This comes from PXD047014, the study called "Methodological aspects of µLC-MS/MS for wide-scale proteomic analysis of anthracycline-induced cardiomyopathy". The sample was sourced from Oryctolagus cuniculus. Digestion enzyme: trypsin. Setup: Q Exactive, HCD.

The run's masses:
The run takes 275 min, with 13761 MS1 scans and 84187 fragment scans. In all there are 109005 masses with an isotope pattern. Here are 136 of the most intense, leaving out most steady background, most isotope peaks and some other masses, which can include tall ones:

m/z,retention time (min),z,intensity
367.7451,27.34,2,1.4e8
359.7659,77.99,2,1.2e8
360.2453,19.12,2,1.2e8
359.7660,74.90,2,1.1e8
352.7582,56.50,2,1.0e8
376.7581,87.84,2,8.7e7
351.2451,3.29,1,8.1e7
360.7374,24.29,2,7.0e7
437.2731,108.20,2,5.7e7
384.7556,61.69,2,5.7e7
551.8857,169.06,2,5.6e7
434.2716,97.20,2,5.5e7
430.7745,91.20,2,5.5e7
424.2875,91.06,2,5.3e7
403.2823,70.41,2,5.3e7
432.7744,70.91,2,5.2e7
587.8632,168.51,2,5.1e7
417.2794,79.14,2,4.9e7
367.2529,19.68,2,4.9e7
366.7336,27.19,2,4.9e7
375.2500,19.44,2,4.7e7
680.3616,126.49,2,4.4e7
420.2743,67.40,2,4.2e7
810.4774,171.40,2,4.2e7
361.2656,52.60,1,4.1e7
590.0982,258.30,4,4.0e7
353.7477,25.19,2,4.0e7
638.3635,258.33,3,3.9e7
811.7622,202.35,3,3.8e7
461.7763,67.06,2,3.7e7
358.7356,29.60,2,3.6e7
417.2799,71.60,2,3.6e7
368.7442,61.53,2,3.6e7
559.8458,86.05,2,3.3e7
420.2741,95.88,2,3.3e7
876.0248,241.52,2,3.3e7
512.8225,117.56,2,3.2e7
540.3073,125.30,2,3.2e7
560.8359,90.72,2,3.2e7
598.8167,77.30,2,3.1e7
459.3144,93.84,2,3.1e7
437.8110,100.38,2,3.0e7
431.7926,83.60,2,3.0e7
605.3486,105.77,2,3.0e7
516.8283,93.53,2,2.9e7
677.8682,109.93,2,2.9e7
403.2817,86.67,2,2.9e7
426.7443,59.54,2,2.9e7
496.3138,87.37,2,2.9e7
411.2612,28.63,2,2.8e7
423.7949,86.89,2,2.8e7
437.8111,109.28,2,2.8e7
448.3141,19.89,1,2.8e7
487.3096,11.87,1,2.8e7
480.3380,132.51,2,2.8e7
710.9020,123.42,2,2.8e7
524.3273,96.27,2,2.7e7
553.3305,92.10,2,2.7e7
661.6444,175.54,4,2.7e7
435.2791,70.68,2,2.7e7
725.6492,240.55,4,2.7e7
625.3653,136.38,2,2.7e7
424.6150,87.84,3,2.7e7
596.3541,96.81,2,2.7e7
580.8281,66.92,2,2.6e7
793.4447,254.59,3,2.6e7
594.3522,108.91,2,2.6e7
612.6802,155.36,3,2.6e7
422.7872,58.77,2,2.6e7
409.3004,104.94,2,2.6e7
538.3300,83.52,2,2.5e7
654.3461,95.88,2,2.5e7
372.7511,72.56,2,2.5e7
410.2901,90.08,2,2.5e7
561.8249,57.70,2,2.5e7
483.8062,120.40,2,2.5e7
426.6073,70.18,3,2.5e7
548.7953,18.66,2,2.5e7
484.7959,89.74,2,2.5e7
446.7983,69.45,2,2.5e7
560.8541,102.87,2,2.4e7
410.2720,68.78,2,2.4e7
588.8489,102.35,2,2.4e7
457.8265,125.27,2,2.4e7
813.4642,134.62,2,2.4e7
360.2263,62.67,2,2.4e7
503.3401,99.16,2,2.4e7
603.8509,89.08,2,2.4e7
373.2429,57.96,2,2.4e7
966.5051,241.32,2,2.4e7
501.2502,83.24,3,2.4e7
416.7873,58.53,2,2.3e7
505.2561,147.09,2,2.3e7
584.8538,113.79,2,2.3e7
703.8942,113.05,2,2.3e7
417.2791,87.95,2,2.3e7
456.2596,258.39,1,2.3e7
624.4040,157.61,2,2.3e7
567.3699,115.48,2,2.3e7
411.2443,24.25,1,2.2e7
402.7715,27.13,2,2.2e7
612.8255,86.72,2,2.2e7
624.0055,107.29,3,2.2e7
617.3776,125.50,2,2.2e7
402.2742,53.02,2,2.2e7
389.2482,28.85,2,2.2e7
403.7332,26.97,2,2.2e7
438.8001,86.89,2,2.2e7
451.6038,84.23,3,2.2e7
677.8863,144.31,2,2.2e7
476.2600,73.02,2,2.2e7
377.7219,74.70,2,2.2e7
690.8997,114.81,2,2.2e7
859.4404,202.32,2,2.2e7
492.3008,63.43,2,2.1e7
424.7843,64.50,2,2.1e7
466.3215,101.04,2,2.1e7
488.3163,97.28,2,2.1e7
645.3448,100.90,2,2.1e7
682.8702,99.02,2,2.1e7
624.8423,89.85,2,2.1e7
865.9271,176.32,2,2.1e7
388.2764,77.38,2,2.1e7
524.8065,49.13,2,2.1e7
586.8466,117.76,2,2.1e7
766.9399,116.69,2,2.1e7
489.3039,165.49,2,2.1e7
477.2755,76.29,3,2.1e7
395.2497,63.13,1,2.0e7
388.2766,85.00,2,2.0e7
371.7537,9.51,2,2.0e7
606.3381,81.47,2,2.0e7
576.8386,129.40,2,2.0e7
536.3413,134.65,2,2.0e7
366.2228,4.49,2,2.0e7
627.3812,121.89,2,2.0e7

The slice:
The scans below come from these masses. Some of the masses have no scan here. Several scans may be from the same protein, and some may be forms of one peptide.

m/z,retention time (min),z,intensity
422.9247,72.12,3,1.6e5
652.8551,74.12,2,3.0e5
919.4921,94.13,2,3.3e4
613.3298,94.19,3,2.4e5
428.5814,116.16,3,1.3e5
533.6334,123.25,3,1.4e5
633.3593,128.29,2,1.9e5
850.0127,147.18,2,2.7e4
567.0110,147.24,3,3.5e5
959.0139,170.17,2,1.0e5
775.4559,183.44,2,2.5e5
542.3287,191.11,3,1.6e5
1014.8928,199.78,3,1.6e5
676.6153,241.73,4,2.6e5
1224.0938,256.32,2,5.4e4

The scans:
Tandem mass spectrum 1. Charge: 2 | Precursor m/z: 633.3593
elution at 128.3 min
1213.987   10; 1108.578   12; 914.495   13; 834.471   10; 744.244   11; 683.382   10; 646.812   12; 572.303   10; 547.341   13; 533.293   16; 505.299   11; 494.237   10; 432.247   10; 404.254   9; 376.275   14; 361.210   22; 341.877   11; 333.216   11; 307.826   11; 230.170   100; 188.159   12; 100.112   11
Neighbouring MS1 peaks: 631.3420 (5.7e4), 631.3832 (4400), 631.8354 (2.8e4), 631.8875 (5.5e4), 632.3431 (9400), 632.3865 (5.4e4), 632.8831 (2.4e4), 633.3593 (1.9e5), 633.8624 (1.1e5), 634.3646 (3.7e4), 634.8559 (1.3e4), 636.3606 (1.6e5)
Match: (+229.16)-MATWGNK(+229.16)
Match probability: 98%
Assigned peaks: 230.17 [tag ion], 333.22 [a1], 361.21 [b1], 376.28 [y1], 404.25 [a2], 432.25 [b2], 505.30 [a3], 533.29 [b3], 547.34 [y3], 834.47 [y5]

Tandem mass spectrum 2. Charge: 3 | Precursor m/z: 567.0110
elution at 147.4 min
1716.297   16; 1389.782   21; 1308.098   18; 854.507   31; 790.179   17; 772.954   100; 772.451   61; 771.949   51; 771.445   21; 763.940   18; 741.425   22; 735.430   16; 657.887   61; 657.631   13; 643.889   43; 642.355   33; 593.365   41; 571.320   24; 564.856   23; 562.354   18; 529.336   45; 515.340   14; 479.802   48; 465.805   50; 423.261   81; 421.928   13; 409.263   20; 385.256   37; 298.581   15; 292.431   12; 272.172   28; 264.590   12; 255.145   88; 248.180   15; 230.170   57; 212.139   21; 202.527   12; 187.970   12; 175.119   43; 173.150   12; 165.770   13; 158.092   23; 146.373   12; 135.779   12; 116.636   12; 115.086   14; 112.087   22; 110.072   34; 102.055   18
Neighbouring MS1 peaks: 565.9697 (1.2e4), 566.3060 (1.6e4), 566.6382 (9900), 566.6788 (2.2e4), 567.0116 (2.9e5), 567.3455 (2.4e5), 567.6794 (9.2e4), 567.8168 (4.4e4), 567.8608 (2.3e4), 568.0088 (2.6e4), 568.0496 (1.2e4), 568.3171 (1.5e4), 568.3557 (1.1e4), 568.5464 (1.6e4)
Match: (+229.16)-K(+229.16)EELVAGELPR
Match probability: 99%
Assigned peaks: 102.06 [imm(E)], 112.09 [imm(R-NH3)], 158.09 [y1-NH3], 175.12 [y1], 230.17 [tag ion], 255.15 [y2-NH3], 272.17 [y2], 385.26 [y3], 423.26 [b3^2], 479.80 [b4^2], 529.34 [b5^2], 564.86 [b6^2], 571.32 [y5], 593.37 [b7^2], 642.36 [y6], 657.89 [b8^2], 741.43 [y7], 854.51 [y8]

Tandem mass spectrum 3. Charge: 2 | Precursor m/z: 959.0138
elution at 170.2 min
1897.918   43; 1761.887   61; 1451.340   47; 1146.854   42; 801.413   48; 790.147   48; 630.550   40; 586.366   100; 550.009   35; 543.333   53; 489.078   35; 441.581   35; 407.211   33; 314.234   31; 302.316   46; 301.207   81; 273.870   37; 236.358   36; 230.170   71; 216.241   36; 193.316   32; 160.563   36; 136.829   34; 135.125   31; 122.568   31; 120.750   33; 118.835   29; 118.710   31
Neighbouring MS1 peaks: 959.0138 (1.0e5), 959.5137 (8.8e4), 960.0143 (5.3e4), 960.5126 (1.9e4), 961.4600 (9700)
Match: (+229.16)-ALEEEAASSVDVQALR
Match probability: 80%
Assigned peaks: 230.17 [tag ion], 301.21 [b1], 543.33 [b3], 586.37 [y5], 801.41 [b5]

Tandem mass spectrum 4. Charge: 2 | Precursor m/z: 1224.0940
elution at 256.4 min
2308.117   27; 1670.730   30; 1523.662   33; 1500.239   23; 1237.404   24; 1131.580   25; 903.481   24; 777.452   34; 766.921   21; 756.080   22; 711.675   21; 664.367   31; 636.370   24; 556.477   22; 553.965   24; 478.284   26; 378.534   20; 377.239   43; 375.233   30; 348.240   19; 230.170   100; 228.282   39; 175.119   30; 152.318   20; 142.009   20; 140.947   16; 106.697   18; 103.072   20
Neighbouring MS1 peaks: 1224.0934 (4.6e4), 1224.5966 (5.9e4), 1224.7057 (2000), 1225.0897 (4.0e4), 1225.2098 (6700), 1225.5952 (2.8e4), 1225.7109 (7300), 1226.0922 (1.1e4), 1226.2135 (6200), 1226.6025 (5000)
Match: (+229.16)-FTWLFENC(+45.99)PMGSLAAESIR
Match probability: 99%
Assigned peaks: 175.12 [y1], 230.17 [tag ion], 375.23 [y3], 377.24 [b1], 478.28 [b2], 636.37 [a3], 664.37 [b3], 777.45 [b4], 903.48 [y9], 1131.58 [y11], 1523.66 [y14], 1670.73 [y15]

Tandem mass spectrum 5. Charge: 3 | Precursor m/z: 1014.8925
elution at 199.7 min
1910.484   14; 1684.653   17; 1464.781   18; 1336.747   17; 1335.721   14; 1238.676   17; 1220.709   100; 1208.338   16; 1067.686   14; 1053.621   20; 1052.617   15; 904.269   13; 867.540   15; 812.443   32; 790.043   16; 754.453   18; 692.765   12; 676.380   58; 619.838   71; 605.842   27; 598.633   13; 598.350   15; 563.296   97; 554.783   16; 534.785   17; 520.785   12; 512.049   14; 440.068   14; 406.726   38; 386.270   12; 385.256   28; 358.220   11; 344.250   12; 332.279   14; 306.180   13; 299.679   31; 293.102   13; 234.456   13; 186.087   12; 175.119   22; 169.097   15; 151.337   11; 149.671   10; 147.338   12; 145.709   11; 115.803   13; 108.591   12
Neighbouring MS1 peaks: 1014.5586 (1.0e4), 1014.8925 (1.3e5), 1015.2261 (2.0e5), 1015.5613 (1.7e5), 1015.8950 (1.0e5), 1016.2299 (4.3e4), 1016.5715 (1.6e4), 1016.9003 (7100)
Match: (+229.16)-RPDVDQQGLLVQEDPAGQLQLQPLR
Match probability: 99%
Assigned peaks: 169.10 [internal PA], 175.12 [y1], 186.09 [internal QG], 299.68 [b3^2], 385.26 [y3], 386.27 [b1], 406.73 [b5^2], 534.79 [b7^2], 554.78 [b8-NH3^2], 563.30 [b8^2], 598.35 [b3], 619.84 [b9^2], 676.38 [b10^2], 754.45 [y6], 812.44 [b5], 867.54 [y7], 1052.62 [y9], 1220.71 [y11], 1238.68 [b9], 1464.78 [y13]

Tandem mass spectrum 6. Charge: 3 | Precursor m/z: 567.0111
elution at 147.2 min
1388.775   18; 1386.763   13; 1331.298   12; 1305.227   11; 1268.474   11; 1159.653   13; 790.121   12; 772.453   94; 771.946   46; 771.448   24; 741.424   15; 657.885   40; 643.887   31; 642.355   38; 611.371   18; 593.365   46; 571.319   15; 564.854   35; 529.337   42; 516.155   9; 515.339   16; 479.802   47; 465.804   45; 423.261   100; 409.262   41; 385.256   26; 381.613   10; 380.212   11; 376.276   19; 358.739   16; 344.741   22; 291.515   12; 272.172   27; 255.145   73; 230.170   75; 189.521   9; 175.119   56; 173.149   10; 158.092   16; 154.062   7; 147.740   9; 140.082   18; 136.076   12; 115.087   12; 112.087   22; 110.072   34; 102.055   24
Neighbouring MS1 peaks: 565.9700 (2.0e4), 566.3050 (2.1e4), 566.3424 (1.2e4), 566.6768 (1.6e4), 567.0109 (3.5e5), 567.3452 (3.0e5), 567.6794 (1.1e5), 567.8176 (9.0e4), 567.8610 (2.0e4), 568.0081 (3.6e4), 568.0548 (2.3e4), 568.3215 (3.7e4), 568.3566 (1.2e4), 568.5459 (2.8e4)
The same precursor as scan 2 and at about the same time. Recurring here: that scan's b7^2, b8^2, y1, y2, y3, y5, y6 and y7.
Match: (+229.16)-K(+229.16)EELVAGELPR
Match probability: 99%
Assigned peaks: 102.06 [imm(E)], 112.09 [imm(R-NH3)], 158.09 [y1-NH3], 175.12 [y1], 230.17 [tag ion], 255.15 [y2-NH3], 272.17 [y2], 358.74 [b2^2], 385.26 [y3], 423.26 [b3^2], 479.80 [b4^2], 529.34 [b5^2], 564.85 [b6^2], 571.32 [y5], 593.37 [b7^2], 642.36 [y6], 657.89 [b8^2], 741.42 [y7]

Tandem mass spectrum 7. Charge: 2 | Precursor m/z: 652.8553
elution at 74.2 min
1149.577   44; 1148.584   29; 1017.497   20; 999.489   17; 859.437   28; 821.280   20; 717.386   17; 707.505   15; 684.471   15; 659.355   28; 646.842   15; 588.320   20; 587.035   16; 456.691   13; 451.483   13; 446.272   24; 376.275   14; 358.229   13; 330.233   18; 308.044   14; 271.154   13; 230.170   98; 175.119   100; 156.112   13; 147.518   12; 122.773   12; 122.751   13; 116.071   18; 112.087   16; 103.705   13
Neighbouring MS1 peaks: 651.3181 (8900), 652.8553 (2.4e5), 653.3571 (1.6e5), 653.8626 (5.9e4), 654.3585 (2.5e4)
Match: (+229.16)-QETAAEGTLR
Match probability: 99%
Assigned peaks: 112.09 [imm(R-NH3)], 175.12 [y1], 230.17 [tag ion], 330.23 [a1], 358.23 [b1], 446.27 [y4], 588.32 [b3], 659.36 [b4], 717.39 [y7], 859.44 [b6], 999.49 [b8-H2O], 1017.50 [b8]

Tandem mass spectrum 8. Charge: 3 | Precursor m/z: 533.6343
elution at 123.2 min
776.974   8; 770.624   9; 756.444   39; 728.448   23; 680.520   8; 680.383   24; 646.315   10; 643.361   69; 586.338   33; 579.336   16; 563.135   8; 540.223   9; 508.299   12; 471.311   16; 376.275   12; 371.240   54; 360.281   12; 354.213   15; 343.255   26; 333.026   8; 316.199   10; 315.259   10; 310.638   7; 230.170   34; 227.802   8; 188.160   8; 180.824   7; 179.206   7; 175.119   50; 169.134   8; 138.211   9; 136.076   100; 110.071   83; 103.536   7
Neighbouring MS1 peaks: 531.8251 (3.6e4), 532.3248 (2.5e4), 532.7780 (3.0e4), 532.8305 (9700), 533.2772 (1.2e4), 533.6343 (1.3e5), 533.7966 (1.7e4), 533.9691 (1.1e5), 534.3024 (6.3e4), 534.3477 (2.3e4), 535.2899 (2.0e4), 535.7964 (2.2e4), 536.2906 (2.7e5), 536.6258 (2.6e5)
Match: (+229.16)-IQDGIYTAHPVR
Match probability: 99%
Assigned peaks: 110.07 [imm(H)], 136.08 [imm(Y)], 175.12 [y1], 230.17 [tag ion], 315.26 [a1], 343.26 [b1], 354.21 [y3-NH3], 371.24 [y3], 471.31 [b2], 508.30 [y4], 579.34 [y5], 586.34 [b3], 643.36 [b4], 680.38 [y6], 728.45 [a5], 756.44 [b5]

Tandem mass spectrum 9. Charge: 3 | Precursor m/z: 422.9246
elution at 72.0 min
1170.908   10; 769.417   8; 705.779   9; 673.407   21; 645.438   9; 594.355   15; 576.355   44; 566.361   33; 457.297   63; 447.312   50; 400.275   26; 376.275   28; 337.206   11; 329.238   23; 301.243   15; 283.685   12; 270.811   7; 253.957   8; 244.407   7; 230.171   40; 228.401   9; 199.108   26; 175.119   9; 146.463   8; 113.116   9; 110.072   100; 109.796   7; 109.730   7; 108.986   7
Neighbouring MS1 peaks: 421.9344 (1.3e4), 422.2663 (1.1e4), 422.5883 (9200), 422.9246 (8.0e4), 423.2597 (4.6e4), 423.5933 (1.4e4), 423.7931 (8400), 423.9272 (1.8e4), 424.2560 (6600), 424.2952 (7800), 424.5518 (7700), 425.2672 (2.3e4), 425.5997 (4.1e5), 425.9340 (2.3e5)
Match: (+229.16)-VAGHPEAK(+229.16)
Match probability: 99%
Assigned peaks: 110.07 [imm(H)], 230.17 [tag ion], 301.24 [a1], 329.24 [b1], 337.21 [y4^2], 376.28 [y1], 400.28 [b2], 447.31 [y2], 457.30 [b3], 566.36 [a4], 576.36 [y3], 594.36 [b4], 673.41 [y4]

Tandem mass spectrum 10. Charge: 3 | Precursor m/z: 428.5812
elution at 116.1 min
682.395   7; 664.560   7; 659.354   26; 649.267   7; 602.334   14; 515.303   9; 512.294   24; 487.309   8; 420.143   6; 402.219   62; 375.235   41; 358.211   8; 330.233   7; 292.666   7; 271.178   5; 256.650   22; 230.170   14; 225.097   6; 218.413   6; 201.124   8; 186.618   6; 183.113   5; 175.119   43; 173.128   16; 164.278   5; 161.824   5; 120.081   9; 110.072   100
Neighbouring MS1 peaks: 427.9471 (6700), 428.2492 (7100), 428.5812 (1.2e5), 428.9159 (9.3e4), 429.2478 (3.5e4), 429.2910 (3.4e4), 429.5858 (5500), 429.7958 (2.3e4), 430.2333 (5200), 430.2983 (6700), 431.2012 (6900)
Match: (+229.16)-GDLSGLHSLR
Match probability: 99%
Assigned peaks: 110.07 [imm(H)], 173.13 [internal LS-CO], 175.12 [y1], 183.11 [internal LS-H2O], 201.12 [internal LS], 225.10 [internal HS], 230.17 [tag ion], 256.65 [y4^2], 271.18 [y2-NH3], 358.21 [y3-NH3], 375.24 [y3], 402.22 [b2], 487.31 [a3], 512.29 [y4], 515.30 [b3], 602.33 [b4], 659.35 [b5], 682.40 [y6]

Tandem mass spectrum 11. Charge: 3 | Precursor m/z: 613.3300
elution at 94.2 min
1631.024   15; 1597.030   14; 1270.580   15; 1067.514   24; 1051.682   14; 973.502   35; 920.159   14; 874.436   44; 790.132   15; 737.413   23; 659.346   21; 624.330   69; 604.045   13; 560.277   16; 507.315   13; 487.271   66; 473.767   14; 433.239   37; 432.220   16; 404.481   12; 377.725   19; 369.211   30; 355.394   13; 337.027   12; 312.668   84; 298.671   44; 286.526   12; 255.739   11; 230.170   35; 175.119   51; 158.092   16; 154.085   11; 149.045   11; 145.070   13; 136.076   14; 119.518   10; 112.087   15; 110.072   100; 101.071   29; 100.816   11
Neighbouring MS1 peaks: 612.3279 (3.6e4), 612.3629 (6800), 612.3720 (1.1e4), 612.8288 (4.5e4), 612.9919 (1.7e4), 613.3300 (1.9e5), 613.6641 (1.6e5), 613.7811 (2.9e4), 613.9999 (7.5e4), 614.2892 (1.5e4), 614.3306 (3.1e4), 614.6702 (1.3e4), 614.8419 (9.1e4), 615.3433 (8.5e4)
Match: (+229.16)-EQHLQVSQVQAGER
Match probability: 99%
Assigned peaks: 101.07 [imm(Q)], 110.07 [imm(H)], 112.09 [imm(R-NH3)], 158.09 [y1-NH3], 175.12 [y1], 230.17 [tag ion], 312.67 [b3^2], 369.21 [b4^2], 432.22 [y4], 433.24 [b5^2], 473.77 [b6-H2O^2], 487.27 [b2], 560.28 [y5], 624.33 [b3], 659.35 [y6], 737.41 [b4], 874.44 [y8], 973.50 [y9]

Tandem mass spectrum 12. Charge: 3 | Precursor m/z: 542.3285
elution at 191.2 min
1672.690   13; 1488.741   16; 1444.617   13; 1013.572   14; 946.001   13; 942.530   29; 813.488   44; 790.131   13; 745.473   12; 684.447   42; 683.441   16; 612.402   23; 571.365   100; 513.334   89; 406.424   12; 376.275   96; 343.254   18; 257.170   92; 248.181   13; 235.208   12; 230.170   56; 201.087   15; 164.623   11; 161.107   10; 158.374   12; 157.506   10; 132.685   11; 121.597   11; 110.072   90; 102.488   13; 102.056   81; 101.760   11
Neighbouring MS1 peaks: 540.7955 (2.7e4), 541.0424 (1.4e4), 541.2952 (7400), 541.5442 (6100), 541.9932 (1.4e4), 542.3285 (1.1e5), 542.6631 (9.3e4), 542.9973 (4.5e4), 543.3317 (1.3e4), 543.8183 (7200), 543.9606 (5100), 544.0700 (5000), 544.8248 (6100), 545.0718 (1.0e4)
Match: (+229.16)-LLDIEEAVHK(+229.16)
Match probability: 99%
Assigned peaks: 102.06 [imm(E)], 110.07 [imm(H)], 201.09 [internal EA], 230.17 [tag ion], 257.17 [y2^2], 343.25 [b1], 376.28 [y1], 513.33 [y2], 571.37 [b3], 612.40 [y3], 683.44 [y4], 684.45 [b4], 813.49 [b5], 942.53 [b6], 1013.57 [b7]

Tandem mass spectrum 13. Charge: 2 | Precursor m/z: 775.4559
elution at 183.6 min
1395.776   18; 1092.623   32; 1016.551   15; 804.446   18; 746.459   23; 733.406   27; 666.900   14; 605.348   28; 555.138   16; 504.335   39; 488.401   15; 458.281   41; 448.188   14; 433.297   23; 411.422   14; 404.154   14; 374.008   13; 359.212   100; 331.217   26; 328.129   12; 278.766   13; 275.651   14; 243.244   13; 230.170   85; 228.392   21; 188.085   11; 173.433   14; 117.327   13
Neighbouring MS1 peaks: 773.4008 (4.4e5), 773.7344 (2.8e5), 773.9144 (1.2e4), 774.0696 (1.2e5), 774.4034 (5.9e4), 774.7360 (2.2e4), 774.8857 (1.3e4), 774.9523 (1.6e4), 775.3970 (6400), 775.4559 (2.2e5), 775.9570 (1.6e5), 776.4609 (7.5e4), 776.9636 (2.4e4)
Match: (+229.16)-EVFQALEAGK(+229.16)
Match probability: 99%
Assigned peaks: 230.17 [tag ion], 331.22 [a1], 359.21 [b1], 433.30 [y2], 458.28 [b2], 504.34 [y3], 605.35 [b3], 733.41 [b4], 746.46 [y5], 804.45 [b5], 1092.62 [y8]

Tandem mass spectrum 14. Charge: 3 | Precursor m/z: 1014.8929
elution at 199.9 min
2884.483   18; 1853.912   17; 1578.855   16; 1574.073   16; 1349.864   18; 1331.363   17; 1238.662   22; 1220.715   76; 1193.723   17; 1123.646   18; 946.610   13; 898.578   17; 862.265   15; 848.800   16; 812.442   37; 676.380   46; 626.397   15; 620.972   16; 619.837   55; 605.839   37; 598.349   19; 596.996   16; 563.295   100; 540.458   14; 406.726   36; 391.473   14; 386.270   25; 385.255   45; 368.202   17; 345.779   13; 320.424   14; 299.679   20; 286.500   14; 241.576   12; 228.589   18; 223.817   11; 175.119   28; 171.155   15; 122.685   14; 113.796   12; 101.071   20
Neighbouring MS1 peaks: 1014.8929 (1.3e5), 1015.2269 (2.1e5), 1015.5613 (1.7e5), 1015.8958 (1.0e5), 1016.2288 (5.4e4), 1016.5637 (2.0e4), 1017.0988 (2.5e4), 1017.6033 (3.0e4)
The same precursor as scan 5 and at about the same time. The peaks in common include scan 5's b5^2, b8^2, b9, b9^2, b10^2, y1, y3 and y11.
Match: (+229.16)-RPDVDQQGLLVQEDPAGQLQLQPLR
Match probability: 99%
Assigned peaks: 101.07 [imm(Q)], 175.12 [y1], 299.68 [b3^2], 385.26 [y3], 386.27 [b1], 406.73 [b5^2], 563.30 [b8^2], 598.35 [b3], 619.84 [b9^2], 626.40 [y5], 676.38 [b10^2], 812.44 [b5], 1123.65 [y10], 1220.72 [y11], 1238.66 [b9]

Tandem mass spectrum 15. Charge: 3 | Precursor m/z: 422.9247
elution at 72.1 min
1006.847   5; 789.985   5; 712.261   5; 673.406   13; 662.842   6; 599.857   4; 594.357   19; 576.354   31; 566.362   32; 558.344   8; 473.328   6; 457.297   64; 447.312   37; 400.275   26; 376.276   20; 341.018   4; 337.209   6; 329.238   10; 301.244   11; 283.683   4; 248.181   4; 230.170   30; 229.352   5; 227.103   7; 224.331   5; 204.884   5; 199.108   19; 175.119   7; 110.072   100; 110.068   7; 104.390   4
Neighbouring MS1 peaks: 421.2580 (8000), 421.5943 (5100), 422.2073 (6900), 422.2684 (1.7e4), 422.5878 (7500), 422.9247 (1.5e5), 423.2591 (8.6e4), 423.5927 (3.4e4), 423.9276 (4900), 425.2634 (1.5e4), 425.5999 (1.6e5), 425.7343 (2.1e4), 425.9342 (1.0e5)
Same precursor as scan 9 and at about the same time. The peaks in common include scan 9's b2, b3, b4, y1, y2, y3, y4 and y4^2.
Match: (+229.16)-VAGHPEAK(+229.16)
Match probability: 99%
Assigned peaks: 110.07 [imm(H)], 199.11 [internal PE-CO], 227.10 [internal PE], 230.17 [tag ion], 301.24 [a1], 329.24 [b1], 337.21 [y4^2], 376.28 [y1], 400.28 [b2], 447.31 [y2], 457.30 [b3], 558.34 [y3-H2O], 566.36 [a4], 576.35 [y3], 594.36 [b4], 673.41 [y4]

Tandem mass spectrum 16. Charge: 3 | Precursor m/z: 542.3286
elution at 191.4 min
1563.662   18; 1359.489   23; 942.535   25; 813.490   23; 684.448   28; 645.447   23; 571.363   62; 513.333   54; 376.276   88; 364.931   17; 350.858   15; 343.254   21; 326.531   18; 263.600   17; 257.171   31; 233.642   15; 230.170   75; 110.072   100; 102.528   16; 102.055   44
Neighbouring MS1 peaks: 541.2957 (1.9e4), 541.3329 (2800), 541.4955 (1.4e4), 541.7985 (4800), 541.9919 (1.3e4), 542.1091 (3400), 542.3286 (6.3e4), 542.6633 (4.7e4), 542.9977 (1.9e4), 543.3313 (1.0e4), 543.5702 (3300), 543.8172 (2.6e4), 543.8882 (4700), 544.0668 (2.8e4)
The same precursor as scan 12 and at about the same time. Shared peaks include scan 12's b1, b3, b4, b5, b6, y1, y2 and y2^2.
Match: (+229.16)-LLDIEEAVHK(+229.16)
Match probability: 99%
Assigned peaks: 102.06 [imm(E)], 110.07 [imm(H)], 230.17 [tag ion], 257.17 [y2^2], 343.25 [b1], 376.28 [y1], 513.33 [y2], 571.36 [b3], 684.45 [b4], 813.49 [b5], 942.54 [b6]

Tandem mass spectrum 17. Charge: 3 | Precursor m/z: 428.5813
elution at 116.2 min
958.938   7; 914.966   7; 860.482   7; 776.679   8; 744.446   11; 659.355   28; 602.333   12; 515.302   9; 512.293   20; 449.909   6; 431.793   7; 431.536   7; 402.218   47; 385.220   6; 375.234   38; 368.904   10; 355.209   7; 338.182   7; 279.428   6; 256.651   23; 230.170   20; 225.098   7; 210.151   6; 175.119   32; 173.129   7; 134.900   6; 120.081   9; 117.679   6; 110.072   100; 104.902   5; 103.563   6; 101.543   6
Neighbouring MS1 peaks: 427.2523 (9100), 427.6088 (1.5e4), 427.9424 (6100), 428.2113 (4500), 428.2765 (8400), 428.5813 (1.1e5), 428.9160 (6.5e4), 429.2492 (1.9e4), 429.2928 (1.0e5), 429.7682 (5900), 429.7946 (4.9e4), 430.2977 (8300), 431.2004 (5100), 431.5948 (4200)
Same precursor as scan 10 and at about the same time. Recurring here: scan 10's b2, b3, b4, b5, y1, y3, y4 and y4^2.
Match: (+229.16)-GDLSGLHSLR
Match probability: 99%
Assigned peaks: 110.07 [imm(H)], 175.12 [y1], 225.10 [internal HS], 230.17 [tag ion], 256.65 [y4^2], 338.18 [internal LHS], 375.23 [y3], 385.22 [y7^2], 402.22 [b2], 512.29 [y4], 515.30 [b3], 602.33 [b4], 659.36 [b5]

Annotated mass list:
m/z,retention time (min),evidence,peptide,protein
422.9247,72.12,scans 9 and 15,(+229.16)-VAGHPEAK(+229.16),XIRP1
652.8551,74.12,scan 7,(+229.16)-QETAAEGTLR,XIRP1
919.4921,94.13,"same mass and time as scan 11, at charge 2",(+229.16)-EQHLQVSQVQAGER,XIRP1
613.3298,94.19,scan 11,(+229.16)-EQHLQVSQVQAGER,XIRP1
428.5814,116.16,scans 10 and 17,(+229.16)-GDLSGLHSLR,XIRP1
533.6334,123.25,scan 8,(+229.16)-IQDGIYTAHPVR,XIRP1
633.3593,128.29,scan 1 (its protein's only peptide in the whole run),(+229.16)-MATWGNK(+229.16),GSTM2 (rests on one peptide)
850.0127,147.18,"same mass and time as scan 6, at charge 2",(+229.16)-K(+229.16)EELVAGELPR,XIRP1
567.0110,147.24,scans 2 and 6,(+229.16)-K(+229.16)EELVAGELPR,XIRP1
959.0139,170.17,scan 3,(+229.16)-ALEEEAASSVDVQALR (uncertain),"XIRP1, if the peptide is right"
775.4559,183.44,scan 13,(+229.16)-EVFQALEAGK(+229.16),XIRP1
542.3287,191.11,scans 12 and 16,(+229.16)-LLDIEEAVHK(+229.16),XIRP1
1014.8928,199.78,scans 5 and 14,(+229.16)-RPDVDQQGLLVQEDPAGQLQLQPLR,XIRP1
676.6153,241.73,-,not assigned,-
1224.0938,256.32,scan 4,(+229.16)-FTWLFENC(+45.99)PMGSLAAESIR,XIRP1

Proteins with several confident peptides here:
- Scans 2, 4, 5, 6, 7, 8, 9, 10, 11, 12, 13, 14, 15, 16 and 17: 10 peptides of Xin actin binding repeat containing 1 (XIRP1, G1U037). These scans cover residues 504-517, 559-568, 589-607, 628-637, 680-690, 698-722, 797-806, 1003-1014, 1409-1418 and 1473-1480 of its 1691 residues. Scan 3 may belong here too.